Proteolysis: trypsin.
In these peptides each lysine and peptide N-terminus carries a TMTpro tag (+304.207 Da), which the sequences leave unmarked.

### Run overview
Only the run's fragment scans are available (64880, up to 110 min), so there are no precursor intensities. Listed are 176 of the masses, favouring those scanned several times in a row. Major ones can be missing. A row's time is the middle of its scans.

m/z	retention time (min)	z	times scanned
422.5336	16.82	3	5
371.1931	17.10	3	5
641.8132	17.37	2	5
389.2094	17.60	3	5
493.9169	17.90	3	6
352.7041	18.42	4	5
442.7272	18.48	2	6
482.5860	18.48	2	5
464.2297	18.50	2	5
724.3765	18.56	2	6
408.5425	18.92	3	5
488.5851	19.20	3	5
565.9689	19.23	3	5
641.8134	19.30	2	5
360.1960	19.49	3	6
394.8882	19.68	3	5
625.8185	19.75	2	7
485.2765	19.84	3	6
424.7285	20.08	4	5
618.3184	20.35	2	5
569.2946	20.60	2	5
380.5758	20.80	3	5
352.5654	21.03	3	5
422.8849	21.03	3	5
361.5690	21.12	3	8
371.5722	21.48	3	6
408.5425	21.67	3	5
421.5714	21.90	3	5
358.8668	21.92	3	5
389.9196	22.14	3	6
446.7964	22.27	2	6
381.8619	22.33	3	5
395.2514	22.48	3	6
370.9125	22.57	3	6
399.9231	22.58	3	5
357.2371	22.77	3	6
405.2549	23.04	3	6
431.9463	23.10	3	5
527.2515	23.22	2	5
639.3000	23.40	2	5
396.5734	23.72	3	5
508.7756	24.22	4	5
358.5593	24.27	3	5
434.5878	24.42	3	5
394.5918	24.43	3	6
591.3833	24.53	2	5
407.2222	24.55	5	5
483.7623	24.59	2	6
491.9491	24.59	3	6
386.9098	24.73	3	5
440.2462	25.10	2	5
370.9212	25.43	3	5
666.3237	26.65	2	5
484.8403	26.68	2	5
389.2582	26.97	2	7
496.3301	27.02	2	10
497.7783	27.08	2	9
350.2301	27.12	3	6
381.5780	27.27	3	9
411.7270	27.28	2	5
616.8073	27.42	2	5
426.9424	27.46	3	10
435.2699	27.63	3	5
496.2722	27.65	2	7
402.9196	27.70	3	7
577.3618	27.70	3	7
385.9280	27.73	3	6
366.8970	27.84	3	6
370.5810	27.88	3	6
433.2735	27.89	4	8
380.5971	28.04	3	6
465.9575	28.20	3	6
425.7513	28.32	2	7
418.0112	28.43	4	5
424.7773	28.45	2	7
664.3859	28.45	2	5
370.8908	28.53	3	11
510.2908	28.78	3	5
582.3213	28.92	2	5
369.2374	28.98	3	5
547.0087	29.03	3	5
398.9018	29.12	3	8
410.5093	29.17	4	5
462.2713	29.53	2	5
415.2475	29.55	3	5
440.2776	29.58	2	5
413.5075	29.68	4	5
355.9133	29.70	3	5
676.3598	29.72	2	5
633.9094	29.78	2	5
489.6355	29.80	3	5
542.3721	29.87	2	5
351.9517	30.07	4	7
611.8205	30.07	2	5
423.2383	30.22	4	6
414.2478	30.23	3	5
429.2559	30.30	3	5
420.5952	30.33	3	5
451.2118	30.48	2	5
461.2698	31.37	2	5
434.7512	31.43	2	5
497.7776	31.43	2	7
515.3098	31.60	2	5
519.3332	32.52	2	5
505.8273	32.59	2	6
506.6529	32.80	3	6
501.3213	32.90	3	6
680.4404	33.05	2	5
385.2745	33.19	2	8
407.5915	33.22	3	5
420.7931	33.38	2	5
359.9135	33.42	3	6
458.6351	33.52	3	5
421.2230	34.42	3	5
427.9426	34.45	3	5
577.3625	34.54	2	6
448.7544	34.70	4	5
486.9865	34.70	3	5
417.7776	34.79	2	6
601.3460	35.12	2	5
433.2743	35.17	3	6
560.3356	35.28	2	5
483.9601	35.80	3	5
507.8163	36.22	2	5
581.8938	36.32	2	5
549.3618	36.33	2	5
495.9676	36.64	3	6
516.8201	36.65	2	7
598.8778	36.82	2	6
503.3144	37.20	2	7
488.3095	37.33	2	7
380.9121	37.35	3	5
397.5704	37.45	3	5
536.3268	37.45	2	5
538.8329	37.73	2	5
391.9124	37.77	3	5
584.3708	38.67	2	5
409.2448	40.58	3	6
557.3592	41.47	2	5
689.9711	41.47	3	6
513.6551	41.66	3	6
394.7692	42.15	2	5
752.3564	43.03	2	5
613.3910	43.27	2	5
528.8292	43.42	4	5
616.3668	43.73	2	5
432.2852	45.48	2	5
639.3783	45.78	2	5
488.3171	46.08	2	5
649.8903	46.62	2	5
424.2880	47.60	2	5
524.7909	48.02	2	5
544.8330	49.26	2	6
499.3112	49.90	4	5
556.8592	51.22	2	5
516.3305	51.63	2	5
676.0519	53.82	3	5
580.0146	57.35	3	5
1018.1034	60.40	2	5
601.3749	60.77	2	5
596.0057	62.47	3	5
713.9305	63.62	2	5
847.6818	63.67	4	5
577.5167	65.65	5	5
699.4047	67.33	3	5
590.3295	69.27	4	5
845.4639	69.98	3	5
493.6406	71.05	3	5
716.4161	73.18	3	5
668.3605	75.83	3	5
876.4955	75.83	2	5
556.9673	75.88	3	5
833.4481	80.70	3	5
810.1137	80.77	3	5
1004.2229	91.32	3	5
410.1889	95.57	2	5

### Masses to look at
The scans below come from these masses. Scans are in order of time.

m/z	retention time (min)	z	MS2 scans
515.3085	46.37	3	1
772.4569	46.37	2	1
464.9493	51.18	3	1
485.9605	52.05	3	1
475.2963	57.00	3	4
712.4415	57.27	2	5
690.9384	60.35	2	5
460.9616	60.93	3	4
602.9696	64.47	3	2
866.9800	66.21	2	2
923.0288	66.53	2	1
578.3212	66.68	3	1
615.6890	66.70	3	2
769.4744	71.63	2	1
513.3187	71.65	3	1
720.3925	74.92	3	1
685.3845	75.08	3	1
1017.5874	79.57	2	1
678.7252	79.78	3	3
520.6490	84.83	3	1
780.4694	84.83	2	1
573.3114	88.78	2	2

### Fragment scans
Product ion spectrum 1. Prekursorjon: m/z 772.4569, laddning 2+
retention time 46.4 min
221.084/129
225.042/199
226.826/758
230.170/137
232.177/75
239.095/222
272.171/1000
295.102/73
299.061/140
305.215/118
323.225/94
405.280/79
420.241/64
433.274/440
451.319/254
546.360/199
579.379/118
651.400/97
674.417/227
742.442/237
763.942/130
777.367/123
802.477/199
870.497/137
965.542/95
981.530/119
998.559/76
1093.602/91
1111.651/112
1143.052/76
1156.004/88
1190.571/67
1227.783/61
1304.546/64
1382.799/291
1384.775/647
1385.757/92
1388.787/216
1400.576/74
Proposed peptide: QIQAGYQK
Probability correct: 0.50
Runners-up: QIAQGYQK, 0.20
The order of two neighbouring residues is in doubt.
Ions assigned, assuming the first: 305.215 (cleaved tag), 405.280 (a1), 433.274 (b1), 451.319 (y1), 546.360 (b2), 579.379 (y2), 674.417 (b3), 742.442 (y3), 763.942 (p-NH3++), 802.477 (b5), 870.497 (y5), 965.542 (b6), 981.530 (y6-NH3), 998.559 (y6), 1093.602 (b7), 1111.651 (y7)

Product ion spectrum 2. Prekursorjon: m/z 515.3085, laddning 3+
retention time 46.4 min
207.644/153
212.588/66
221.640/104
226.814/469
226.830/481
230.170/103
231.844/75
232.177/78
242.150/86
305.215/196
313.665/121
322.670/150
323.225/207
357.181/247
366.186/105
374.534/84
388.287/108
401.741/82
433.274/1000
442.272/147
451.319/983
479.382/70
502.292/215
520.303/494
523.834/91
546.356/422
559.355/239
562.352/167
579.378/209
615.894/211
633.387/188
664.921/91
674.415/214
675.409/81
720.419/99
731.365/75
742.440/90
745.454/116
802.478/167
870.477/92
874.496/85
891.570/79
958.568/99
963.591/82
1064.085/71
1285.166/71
Proposed peptide: QIAQGYQK
Probability correct: 0.98
Ions assigned: 305.215 (cleaved tag), 433.274 (b1), 451.319 (y1), 546.356 (b2), 562.352 (y2-NH3), 579.378 (y2), 742.440 (y3), 745.454 (b4), 802.478 (b5)

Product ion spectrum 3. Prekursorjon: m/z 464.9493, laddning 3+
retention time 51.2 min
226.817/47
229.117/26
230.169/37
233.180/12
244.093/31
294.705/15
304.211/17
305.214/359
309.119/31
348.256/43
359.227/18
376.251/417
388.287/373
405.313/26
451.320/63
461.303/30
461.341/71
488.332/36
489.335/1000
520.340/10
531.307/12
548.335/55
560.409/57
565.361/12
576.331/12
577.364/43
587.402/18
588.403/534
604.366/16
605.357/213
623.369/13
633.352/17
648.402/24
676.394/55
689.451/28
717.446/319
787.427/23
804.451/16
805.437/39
Proposed peptide: not identified

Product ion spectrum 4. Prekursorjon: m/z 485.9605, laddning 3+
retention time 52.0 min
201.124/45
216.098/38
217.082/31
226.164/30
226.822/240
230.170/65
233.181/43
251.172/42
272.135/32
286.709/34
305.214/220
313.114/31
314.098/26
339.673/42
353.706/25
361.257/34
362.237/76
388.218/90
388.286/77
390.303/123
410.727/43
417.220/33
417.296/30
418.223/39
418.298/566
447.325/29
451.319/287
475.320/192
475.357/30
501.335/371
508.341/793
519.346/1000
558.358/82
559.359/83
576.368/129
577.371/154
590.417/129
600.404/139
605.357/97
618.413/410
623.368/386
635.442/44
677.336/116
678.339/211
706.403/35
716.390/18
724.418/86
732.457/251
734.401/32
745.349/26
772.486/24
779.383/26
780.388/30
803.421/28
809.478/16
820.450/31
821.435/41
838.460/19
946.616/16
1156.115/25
Proposed peptide: ITVNTDGK
Probability correct: 0.99
Ions assigned: 201.124 (internal TV), 216.098 (internal NT), 217.082 (internal TD), 226.164 (y1++), 305.214 (cleaved tag), 353.706 (y4-H2O++), 390.303 (a1), 410.727 (y5-H2O++), 418.298 (b1), 451.319 (y1), 501.335 (b2-H2O), 508.341 (y2), 519.346 (b2), 590.417 (a3), 600.404 (b3-H2O), 605.357 (y3-H2O), 618.413 (b3), 623.368 (y3), 706.403 (y4-H2O), 724.418 (y4), 732.457 (b4), 820.450 (y5-H2O), 821.435 (y5-NH3), 838.460 (y5)

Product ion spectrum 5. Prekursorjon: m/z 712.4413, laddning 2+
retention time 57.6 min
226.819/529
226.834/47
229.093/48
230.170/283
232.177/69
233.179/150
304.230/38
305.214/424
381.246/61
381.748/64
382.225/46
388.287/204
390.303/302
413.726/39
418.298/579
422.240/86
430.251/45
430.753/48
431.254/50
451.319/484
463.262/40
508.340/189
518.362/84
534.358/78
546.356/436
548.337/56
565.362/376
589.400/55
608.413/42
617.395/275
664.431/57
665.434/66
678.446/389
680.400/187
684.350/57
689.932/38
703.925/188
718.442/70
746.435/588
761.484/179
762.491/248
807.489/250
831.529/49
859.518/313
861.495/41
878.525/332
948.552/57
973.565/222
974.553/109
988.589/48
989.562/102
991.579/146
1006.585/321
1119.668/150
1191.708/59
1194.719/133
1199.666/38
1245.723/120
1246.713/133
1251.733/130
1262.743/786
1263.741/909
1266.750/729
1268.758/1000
Proposed peptide: LQAELNK
Probability correct: 0.99
Ions assigned: 305.214 (cleaved tag), 390.303 (a1), 418.298 (b1), 431.254 (y5-NH3++), 451.319 (y1), 518.362 (a2), 546.356 (b2), 548.337 (y2-NH3), 565.362 (y2), 589.400 (a3), 617.395 (b3), 678.446 (y3), 703.925 (p-NH3++), 718.442 (a4), 746.435 (b4), 807.489 (y4), 831.529 (a5), 859.518 (b5), 861.495 (y5-NH3), 878.525 (y5), 973.565 (b6), 989.562 (y6-NH3), 1006.585 (y6)

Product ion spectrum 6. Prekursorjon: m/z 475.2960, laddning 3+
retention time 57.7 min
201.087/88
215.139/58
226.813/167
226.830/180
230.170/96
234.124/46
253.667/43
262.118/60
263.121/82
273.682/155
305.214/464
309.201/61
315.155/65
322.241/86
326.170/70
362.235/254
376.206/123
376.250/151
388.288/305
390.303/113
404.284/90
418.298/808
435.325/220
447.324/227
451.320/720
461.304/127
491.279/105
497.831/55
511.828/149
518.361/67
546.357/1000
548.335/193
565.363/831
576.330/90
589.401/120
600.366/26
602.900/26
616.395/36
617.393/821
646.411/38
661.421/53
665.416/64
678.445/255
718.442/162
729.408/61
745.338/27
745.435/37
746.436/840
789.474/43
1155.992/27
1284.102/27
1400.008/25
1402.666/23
The same neutral mass as scan 5, in a different charge state and at about the same time. Shared peaks include scan 5's b1, b2, b3, b4, y1, y2 and y3.
Proposed peptide: LQAELNK
Probability correct: 0.99
Ions assigned: 201.087 (internal AE), 305.214 (cleaved tag), 390.303 (a1), 418.298 (b1), 451.320 (y1), 518.361 (a2), 546.357 (b2), 548.335 (y2-NH3), 565.363 (y2), 589.401 (a3), 600.366 (b3-NH3), 617.393 (b3), 661.421 (y3-NH3), 678.445 (y3), 718.442 (a4), 729.408 (b4-NH3), 746.436 (b4), 789.474 (y4-H2O)

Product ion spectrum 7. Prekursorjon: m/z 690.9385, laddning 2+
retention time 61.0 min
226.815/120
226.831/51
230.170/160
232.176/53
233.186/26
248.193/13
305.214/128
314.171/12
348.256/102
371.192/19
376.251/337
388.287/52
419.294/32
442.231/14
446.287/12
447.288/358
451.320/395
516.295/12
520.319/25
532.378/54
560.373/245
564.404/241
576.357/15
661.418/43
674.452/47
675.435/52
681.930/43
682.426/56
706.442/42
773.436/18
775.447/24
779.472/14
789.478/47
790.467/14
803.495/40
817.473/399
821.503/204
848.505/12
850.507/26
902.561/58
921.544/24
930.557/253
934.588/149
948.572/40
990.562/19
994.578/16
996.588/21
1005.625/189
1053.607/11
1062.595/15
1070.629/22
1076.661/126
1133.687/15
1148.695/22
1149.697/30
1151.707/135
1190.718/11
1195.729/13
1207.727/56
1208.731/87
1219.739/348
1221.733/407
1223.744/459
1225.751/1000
Proposed peptide: AALEQLK
Probability correct: 0.95
Ions assigned: 305.214 (cleaved tag), 314.171 (internal ALE), 348.256 (a1), 371.192 (internal LEQ), 376.251 (b1), 419.294 (a2), 442.231 (internal ALEQ), 447.288 (b2), 451.320 (y1), 532.378 (a3), 560.373 (b3), 564.404 (y2), 674.452 (y3-H2O), 675.435 (y3-NH3), 681.930 (p-H2O++), 682.426 (p-NH3++), 789.478 (a5), 803.495 (y4-H2O), 817.473 (b5), 821.503 (y4), 902.561 (a6), 930.557 (b6), 934.588 (y5), 1005.625 (y6)

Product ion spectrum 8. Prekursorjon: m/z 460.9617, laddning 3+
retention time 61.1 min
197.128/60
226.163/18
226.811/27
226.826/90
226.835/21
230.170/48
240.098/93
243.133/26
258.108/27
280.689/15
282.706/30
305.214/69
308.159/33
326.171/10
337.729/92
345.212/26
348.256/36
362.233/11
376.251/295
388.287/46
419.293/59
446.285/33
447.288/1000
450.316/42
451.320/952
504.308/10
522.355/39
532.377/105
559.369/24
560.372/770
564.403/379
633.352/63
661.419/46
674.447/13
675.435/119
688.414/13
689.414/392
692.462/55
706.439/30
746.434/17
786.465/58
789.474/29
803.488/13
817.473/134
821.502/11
Same neutral mass as scan 7, at another charge and at about the same time. Recurring here: scan 7's b1, b2, b3, b5, y1, y2 and y4.
Proposed peptide: AALEQLK
Probability correct: 0.95
Ions assigned: 226.163 (y1++), 240.098 (internal EQ-H2O), 243.133 (internal LE), 258.108 (internal EQ), 282.706 (y2++), 305.214 (cleaved tag), 348.256 (a1), 376.251 (b1), 419.293 (a2), 447.288 (b2), 451.320 (y1), 532.377 (a3), 560.372 (b3), 564.403 (y2), 661.419 (a4), 674.447 (y3-H2O), 675.435 (y3-NH3), 689.414 (b4), 692.462 (y3), 789.474 (a5), 803.488 (y4-H2O), 817.473 (b5), 821.502 (y4)

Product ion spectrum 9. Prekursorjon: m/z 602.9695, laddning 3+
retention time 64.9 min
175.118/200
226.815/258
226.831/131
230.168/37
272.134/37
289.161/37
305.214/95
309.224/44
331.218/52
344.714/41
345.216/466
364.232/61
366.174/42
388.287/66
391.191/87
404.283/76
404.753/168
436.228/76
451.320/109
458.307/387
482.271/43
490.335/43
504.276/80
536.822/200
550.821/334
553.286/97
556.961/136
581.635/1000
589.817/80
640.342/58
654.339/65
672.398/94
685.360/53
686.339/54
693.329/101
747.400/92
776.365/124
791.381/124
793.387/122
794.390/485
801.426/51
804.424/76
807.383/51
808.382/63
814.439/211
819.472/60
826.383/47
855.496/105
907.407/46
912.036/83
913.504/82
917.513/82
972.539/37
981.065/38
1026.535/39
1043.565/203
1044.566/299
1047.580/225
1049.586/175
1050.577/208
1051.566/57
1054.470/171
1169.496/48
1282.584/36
Proposed peptide: RLDFMM[+15.9949]QEFNR
Probability correct: 0.65
Runners-up: RLDFM[+15.9949]MQEFNR, 0.25
The doubt is over which residue is modified.
Ions assigned, assuming the first: 175.118 (y1), 272.134 (y2-NH3), 289.161 (y2), 305.214 (cleaved tag), 345.216 (b3++), 436.228 (y3), 581.635 (p-CH4SO+++), 672.398 (b3-NH3), 686.339 (b8++), 693.329 (y5), 776.365 (y6-CH4SO), 808.382 (b10-NH3++), 819.472 (b4-NH3), 907.407 (y7-CH4SO), 1054.470 (y8-CH4SO), 1169.496 (y9-CH4SO), 1282.584 (y10-CH4SO)
Probably mixed in: VMPDGIIR, 2+, precursor 602.86. Ions: 458.307 (y4), 747.400 (b4), 801.426 (y7), 804.424 (b5)

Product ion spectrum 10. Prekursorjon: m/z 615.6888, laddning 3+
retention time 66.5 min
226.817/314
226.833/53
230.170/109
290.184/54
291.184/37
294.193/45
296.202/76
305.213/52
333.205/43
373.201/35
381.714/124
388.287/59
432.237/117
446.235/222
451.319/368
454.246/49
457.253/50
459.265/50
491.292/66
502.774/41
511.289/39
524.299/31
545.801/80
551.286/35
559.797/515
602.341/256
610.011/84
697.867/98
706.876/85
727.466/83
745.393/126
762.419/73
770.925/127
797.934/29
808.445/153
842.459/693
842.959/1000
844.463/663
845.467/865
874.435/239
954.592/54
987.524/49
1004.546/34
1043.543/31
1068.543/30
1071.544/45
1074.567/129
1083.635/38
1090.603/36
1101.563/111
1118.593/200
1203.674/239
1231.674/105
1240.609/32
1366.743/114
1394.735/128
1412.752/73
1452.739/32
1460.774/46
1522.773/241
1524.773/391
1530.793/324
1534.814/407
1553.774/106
Proposed peptide: WRDEINIYK
Probability correct: 0.99
Ions assigned: 305.213 (cleaved tag), 373.201 (b3-NH3++), 381.714 (b3++), 446.235 (b4++), 451.319 (y1), 491.292 (b1), 502.774 (b5++), 551.286 (b6-NH3++), 559.797 (b6++), 610.011 (p-NH3+++), 697.867 (b8++), 727.466 (y3), 745.393 (b3-NH3), 762.419 (b3), 874.435 (b4-NH3), 954.592 (y5), 987.524 (b5-NH3), 1004.546 (b5), 1083.635 (y6), 1101.563 (b6-NH3), 1118.593 (b6), 1203.674 (a7), 1231.674 (b7), 1366.743 (a8), 1394.735 (b8)

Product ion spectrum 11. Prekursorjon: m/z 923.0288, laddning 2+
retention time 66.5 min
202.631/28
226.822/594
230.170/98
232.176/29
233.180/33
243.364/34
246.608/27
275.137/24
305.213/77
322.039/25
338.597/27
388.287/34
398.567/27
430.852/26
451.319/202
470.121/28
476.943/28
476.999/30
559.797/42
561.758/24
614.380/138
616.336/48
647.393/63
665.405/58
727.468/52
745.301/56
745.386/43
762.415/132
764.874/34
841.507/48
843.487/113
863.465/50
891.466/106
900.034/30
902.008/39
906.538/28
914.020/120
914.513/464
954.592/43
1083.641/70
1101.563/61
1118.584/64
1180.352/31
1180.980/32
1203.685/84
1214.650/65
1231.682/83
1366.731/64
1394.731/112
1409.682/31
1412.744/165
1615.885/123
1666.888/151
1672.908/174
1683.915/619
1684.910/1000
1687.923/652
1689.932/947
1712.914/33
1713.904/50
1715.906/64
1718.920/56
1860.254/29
The same neutral mass as scan 10, at another charge and at about the same time. Shared peaks include that scan's b6, b6++, b7, b8, y1, y3, y5 and y6.
Proposed peptide: WRDEINIYK
Probability correct: 0.99
Ions assigned: 305.213 (cleaved tag), 451.319 (y1), 559.797 (b6++), 614.380 (y2), 616.336 (b7++), 647.393 (b2), 727.468 (y3), 745.386 (b3-NH3), 762.415 (b3), 841.507 (y4), 863.465 (a4), 891.466 (b4), 914.020 (p-H2O++), 914.513 (p-NH3++), 954.592 (y5), 1083.641 (y6), 1101.563 (b6-NH3), 1118.584 (b6), 1214.650 (b7-NH3), 1231.682 (b7), 1366.731 (a8), 1394.731 (b8)

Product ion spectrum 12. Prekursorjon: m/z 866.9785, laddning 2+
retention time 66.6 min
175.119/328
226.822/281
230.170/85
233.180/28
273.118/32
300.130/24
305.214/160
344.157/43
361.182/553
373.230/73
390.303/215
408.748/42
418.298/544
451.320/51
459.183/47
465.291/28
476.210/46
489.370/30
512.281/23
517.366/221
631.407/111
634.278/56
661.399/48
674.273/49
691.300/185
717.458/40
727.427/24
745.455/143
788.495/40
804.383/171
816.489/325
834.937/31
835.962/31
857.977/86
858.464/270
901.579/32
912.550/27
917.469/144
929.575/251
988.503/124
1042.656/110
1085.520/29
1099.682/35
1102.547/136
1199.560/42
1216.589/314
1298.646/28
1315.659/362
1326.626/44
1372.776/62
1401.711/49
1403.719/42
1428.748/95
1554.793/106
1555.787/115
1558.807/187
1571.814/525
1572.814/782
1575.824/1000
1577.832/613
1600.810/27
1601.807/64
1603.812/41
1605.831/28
Proposed peptide: LVNNAILGGTDADR
Probability correct: 0.99
Ions assigned: 175.119 (y1), 273.118 (y2-NH3), 300.130 (internal NNA), 305.214 (cleaved tag), 344.157 (y3-NH3), 361.182 (y3), 390.303 (a1), 418.298 (b1), 459.183 (y4-NH3), 476.210 (y4), 489.370 (a2), 517.366 (b2), 631.407 (b3), 634.278 (y6), 674.273 (y7-NH3), 691.300 (y7), 717.458 (a4), 745.455 (b4), 788.495 (a5), 804.383 (y8), 816.489 (b5), 857.977 (p-H2O++), 858.464 (p-NH3++), 901.579 (a6), 912.550 (b6-NH3), 917.469 (y9), 929.575 (b6), 988.503 (y10), 1042.656 (b7), 1085.520 (y11-NH3), 1099.682 (b8), 1102.547 (y11), 1199.560 (y12-NH3), 1216.589 (y12), 1315.659 (y13), 1372.776 (b11)

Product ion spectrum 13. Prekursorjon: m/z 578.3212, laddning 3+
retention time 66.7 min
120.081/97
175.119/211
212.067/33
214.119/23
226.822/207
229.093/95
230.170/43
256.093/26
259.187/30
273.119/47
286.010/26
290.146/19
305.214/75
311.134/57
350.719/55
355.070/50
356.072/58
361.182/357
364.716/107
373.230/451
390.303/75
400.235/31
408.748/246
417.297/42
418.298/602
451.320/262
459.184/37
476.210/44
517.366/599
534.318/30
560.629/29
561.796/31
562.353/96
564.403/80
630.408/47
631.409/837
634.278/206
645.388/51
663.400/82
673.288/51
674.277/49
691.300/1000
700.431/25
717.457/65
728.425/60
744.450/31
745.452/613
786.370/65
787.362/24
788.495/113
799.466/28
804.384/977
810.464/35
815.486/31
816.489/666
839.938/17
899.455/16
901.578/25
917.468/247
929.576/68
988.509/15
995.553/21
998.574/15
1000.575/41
Same neutral mass as scan 12, at another charge and at about the same time. Shared peaks include scan 12's y1, y3, y4, y6, y7, y8, y9 and y10.
Proposed peptide: LVNNAILGGTDADR
Probability correct: 0.99
Ions assigned: 175.119 (y1), 214.119 (internal VN), 229.093 (internal NN), 273.119 (y2-NH3), 290.146 (y2), 305.214 (cleaved tag), 361.182 (y3), 390.303 (a1), 418.298 (b1), 459.184 (y4-NH3), 476.210 (y4), 517.366 (b2), 631.409 (b3), 634.278 (y6), 673.288 (y7-H2O), 674.277 (y7-NH3), 691.300 (y7), 717.457 (a4), 728.425 (b4-NH3), 745.452 (b4), 786.370 (y8-H2O), 787.362 (y8-NH3), 788.495 (a5), 799.466 (b5-NH3), 804.384 (y8), 816.489 (b5), 899.455 (y9-H2O), 901.578 (a6), 917.468 (y9), 929.576 (b6), 988.509 (y10)

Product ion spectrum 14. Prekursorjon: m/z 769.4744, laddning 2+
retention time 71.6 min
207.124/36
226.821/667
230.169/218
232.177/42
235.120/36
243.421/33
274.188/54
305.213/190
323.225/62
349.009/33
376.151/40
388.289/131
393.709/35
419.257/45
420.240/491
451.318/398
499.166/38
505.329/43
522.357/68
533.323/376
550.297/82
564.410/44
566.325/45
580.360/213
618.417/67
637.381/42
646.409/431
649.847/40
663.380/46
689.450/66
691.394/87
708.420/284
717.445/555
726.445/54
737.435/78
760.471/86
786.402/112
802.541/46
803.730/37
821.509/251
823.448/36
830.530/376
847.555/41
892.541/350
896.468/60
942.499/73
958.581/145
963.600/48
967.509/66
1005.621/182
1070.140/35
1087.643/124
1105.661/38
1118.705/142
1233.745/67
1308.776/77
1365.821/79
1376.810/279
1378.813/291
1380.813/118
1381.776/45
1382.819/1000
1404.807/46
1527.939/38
Proposed peptide: DLLALQEK
Probability correct: 0.99
Ions assigned: 305.213 (cleaved tag), 420.240 (b1), 451.318 (y1), 505.329 (a2), 533.323 (b2), 580.360 (y2), 618.417 (a3), 646.409 (b3), 689.450 (a4), 691.394 (y3-NH3), 708.420 (y3), 717.445 (b4), 760.471 (p-H2O++), 821.509 (y4), 830.530 (b5), 892.541 (y5), 958.581 (b6), 1005.621 (y6), 1087.643 (b7), 1118.705 (y7)

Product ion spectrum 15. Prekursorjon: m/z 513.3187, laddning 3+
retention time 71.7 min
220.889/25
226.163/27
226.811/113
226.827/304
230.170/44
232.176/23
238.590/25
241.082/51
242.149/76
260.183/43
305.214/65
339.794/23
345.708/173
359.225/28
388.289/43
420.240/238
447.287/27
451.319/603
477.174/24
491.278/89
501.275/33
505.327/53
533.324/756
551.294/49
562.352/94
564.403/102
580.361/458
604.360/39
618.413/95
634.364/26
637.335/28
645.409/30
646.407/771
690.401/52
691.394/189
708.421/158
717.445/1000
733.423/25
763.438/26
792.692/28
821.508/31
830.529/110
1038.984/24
Same neutral mass as scan 14, at another charge and at about the same time. Recurring here: that scan's b2, b3, b4, b5, y1, y2, y3 and y4.
Proposed peptide: DLLALQEK
Probability correct: 0.99
Ions assigned: 226.163 (y1++), 242.149 (internal LQ), 305.214 (cleaved tag), 345.708 (y3-H2O++), 420.240 (b1), 451.319 (y1), 505.327 (a2), 533.324 (b2), 562.352 (y2-H2O), 580.361 (y2), 618.413 (a3), 646.407 (b3), 691.394 (y3-NH3), 708.421 (y3), 717.445 (b4), 821.508 (y4), 830.529 (b5)

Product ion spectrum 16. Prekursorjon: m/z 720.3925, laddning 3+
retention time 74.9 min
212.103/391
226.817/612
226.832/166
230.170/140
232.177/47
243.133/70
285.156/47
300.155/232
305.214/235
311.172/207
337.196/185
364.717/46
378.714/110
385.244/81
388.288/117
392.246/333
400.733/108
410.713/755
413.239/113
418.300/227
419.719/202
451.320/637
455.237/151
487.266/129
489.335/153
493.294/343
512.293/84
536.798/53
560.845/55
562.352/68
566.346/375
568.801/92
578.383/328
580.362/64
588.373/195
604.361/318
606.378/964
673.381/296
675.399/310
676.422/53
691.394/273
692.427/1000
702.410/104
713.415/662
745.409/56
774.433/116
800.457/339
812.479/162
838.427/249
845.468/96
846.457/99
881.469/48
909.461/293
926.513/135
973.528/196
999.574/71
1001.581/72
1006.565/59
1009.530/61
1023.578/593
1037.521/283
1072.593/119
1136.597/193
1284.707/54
Proposed peptide: LADSM[+15.9949]AQVPNVFDK
Probability correct: 0.99
Ions assigned: 305.214 (cleaved tag), 311.172 (internal VPN), 418.300 (b1), 451.320 (y1), 489.335 (b2), 512.293 (y6++), 566.346 (y2), 604.361 (b3), 673.381 (b4-H2O), 691.394 (b4), 713.415 (y3), 774.433 (b5-CH4SO), 812.479 (y4), 838.427 (b5), 845.468 (b6-CH4SO), 881.469 (a6), 909.461 (b6), 973.528 (b7-CH4SO), 1009.530 (a7), 1023.578 (y6), 1037.521 (b7), 1072.593 (b8-CH4SO), 1136.597 (b8)

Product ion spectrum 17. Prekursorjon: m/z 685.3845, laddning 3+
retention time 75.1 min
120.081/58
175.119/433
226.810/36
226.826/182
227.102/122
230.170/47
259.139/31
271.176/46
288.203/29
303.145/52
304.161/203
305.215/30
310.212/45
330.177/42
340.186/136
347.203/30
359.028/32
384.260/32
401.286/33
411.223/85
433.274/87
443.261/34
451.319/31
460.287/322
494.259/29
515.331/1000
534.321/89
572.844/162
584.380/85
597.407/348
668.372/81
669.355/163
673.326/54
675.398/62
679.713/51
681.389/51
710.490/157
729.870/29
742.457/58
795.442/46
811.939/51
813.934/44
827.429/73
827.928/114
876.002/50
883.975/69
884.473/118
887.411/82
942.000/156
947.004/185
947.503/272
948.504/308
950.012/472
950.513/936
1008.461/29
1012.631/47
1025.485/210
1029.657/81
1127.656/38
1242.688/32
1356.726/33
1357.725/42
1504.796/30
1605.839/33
Proposed peptide: QTFNDDYRIPVLIR
Probability correct: 0.99
Ions assigned: 120.081 (F immonium), 175.119 (y1), 271.176 (y2-NH3), 288.203 (y2), 305.215 (cleaved tag), 310.212 (internal IPV), 384.260 (y3-NH3), 401.286 (y3), 433.274 (b1), 515.331 (y8++), 534.321 (b2), 572.844 (y9++), 597.407 (y5), 679.713 (p-NH3+++), 681.389 (b3), 710.490 (y6), 827.429 (b11++), 827.928 (b11++ iso1), 883.975 (b12++), 884.473 (b12++ iso1), 1008.461 (b6-NH3), 1012.631 (y8-NH3), 1025.485 (b6), 1029.657 (y8), 1127.656 (y9-NH3), 1242.688 (y10-NH3), 1356.726 (y11-NH3), 1357.725 (y11-NH3 iso1)

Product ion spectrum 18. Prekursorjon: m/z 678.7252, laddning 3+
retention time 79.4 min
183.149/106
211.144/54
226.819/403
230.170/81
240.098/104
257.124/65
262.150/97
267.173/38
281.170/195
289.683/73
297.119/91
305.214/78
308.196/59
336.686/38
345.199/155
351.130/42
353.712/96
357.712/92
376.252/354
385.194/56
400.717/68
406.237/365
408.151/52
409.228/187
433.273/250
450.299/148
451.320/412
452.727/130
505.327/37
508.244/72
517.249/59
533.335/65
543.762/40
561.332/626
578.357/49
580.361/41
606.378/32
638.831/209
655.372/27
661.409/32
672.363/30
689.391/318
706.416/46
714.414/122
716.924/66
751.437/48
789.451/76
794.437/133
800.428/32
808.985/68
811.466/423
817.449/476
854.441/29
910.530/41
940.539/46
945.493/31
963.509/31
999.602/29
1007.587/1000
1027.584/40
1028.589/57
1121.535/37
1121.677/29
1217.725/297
Proposed peptide: AGQQQPLPVPPLLESR
Probability correct: 0.99
Ions assigned: 183.149 (internal PL-CO), 211.144 (internal PL), 257.124 (internal QQ), 262.150 (y2), 305.214 (cleaved tag), 308.196 (internal PLP), 357.712 (y6++), 376.252 (b1), 406.237 (y7++), 433.273 (b2), 533.335 (a3), 561.332 (b3), 672.363 (b4-NH3), 689.391 (b4), 714.414 (y6), 789.451 (a5), 794.437 (y7-NH3), 800.428 (b5-NH3), 811.466 (y7), 817.449 (b5), 910.530 (y8), 1007.587 (y9), 1027.584 (b7), 1217.725 (y11)

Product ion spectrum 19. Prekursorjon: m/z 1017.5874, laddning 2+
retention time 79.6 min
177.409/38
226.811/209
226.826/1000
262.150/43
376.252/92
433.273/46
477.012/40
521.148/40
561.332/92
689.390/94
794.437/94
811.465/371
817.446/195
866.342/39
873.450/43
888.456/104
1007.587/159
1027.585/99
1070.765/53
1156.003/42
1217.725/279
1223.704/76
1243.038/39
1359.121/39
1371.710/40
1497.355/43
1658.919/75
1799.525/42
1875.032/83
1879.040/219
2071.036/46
The same neutral mass as scan 18, in a different charge state and at about the same time. Shared peaks include that scan's b3, b4, b5, b7, y2, y7, y9 and y11.
Proposed peptide: AGQQQPLPVPPLLESR
Probability correct: 0.99
Ions assigned: 262.150 (y2), 376.252 (b1), 433.273 (b2), 561.332 (b3), 689.390 (b4), 794.437 (y7-NH3), 811.465 (y7), 817.446 (b5), 1007.587 (y9), 1027.585 (b7), 1217.725 (y11), 1223.704 (b9), 1658.919 (y15)

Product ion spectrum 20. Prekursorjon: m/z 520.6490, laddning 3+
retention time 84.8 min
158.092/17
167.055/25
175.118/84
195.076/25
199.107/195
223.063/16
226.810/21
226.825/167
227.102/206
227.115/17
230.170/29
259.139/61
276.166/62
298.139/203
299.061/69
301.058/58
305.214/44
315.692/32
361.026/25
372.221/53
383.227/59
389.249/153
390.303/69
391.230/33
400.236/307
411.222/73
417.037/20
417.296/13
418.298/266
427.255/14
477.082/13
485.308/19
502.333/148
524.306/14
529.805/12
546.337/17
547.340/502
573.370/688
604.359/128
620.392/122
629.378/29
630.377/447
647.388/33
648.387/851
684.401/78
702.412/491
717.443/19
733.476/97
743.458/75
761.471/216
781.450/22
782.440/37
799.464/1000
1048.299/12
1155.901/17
Proposed peptide: LETLPEAILTR
Probability correct: 0.99
Ions assigned: 158.092 (y1-NH3), 175.118 (y1), 199.107 (internal PE-CO), 227.102 (internal PE), 259.139 (y2-NH3), 276.166 (y2), 298.139 (internal PEA), 305.214 (cleaved tag), 372.221 (y3-NH3), 389.249 (y3), 390.303 (a1), 391.230 (y7-H2O++), 400.236 (y7++), 411.222 (internal LPEA), 418.298 (b1), 427.255 (internal EAIL), 485.308 (y4-NH3), 502.333 (y4), 524.306 (internal PEAIL), 547.340 (b2), 573.370 (y5), 620.392 (a3), 630.377 (b3-H2O), 648.387 (b3), 684.401 (y6-H2O), 702.412 (y6), 733.476 (a4), 743.458 (b4-H2O), 761.471 (b4), 781.450 (y7-H2O), 782.440 (y7-NH3), 799.464 (y7)

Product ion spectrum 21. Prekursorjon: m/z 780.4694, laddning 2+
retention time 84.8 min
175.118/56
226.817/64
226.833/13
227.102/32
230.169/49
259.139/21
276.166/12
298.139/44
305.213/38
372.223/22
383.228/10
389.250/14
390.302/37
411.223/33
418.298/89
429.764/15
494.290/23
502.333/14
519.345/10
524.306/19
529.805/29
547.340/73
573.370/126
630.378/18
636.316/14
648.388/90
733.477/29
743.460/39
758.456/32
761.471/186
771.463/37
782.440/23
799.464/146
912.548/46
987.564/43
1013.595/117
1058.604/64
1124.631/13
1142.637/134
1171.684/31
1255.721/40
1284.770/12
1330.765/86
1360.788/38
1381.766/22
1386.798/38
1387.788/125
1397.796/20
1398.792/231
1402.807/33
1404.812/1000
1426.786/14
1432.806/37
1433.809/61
The same neutral mass as scan 20, in a different charge state and at about the same time. Recurring here: scan 20's b3, b4, y1, y2, y3, y4, y5 and y7.
Proposed peptide: LETLPEAILTR
Probability correct: 0.99
Ions assigned: 175.118 (y1), 227.102 (internal PE), 259.139 (y2-NH3), 276.166 (y2), 298.139 (internal PEA), 305.213 (cleaved tag), 372.223 (y3-NH3), 389.250 (y3), 390.302 (a1), 411.223 (internal LPEA), 418.298 (b1), 502.333 (y4), 519.345 (a2), 524.306 (internal PEAIL), 547.340 (b2), 573.370 (y5), 630.378 (b3-H2O), 648.388 (b3), 733.477 (a4), 743.460 (b4-H2O), 761.471 (b4), 771.463 (p-H2O++), 782.440 (y7-NH3), 799.464 (y7), 912.548 (y8), 987.564 (b6), 1013.595 (y9), 1058.604 (b7), 1124.631 (y10-H2O), 1142.637 (y10), 1171.684 (b8), 1284.770 (b9)

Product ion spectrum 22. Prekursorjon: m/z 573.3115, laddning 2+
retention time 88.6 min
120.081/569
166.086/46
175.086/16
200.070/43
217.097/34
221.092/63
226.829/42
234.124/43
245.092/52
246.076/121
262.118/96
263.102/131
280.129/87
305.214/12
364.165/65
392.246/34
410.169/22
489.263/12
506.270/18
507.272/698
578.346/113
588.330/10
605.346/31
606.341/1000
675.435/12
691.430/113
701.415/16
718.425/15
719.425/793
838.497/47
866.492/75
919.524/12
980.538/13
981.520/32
Proposed peptide: SDVLFNF
Probability correct: 0.99
Ions assigned: 120.081 (F immonium), 166.086 (y1), 262.118 (y2-H2O), 263.102 (y2-NH3), 280.129 (y2), 305.214 (cleaved tag), 392.246 (b1), 410.169 (y3-NH3), 489.263 (b2-H2O), 507.272 (b2), 578.346 (a3), 588.330 (b3-H2O), 606.341 (b3), 691.430 (a4), 701.415 (b4-H2O), 719.425 (b4), 838.497 (a5), 866.492 (b5), 980.538 (b6)

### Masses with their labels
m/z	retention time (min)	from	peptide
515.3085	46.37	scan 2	QIAQGYQK
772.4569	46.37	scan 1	QIQAGYQK (uncertain)
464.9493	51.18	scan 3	unknown
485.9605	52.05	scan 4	ITVNTDGK
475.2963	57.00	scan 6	LQAELNK
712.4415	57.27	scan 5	LQAELNK
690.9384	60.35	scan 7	AALEQLK
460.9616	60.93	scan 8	AALEQLK
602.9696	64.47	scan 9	RLDFMM[+15.9949]QEFNR (site uncertain)
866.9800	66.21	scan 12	LVNNAILGGTDADR
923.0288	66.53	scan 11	WRDEINIYK
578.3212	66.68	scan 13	LVNNAILGGTDADR
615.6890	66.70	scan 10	WRDEINIYK
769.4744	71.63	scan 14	DLLALQEK
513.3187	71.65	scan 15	DLLALQEK
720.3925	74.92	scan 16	LADSM[+15.9949]AQVPNVFDK
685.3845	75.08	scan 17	QTFNDDYRIPVLIR
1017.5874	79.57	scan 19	AGQQQPLPVPPLLESR
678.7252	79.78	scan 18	AGQQQPLPVPPLLESR
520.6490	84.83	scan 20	LETLPEAILTR
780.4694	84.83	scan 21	LETLPEAILTR
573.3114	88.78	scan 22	SDVLFNF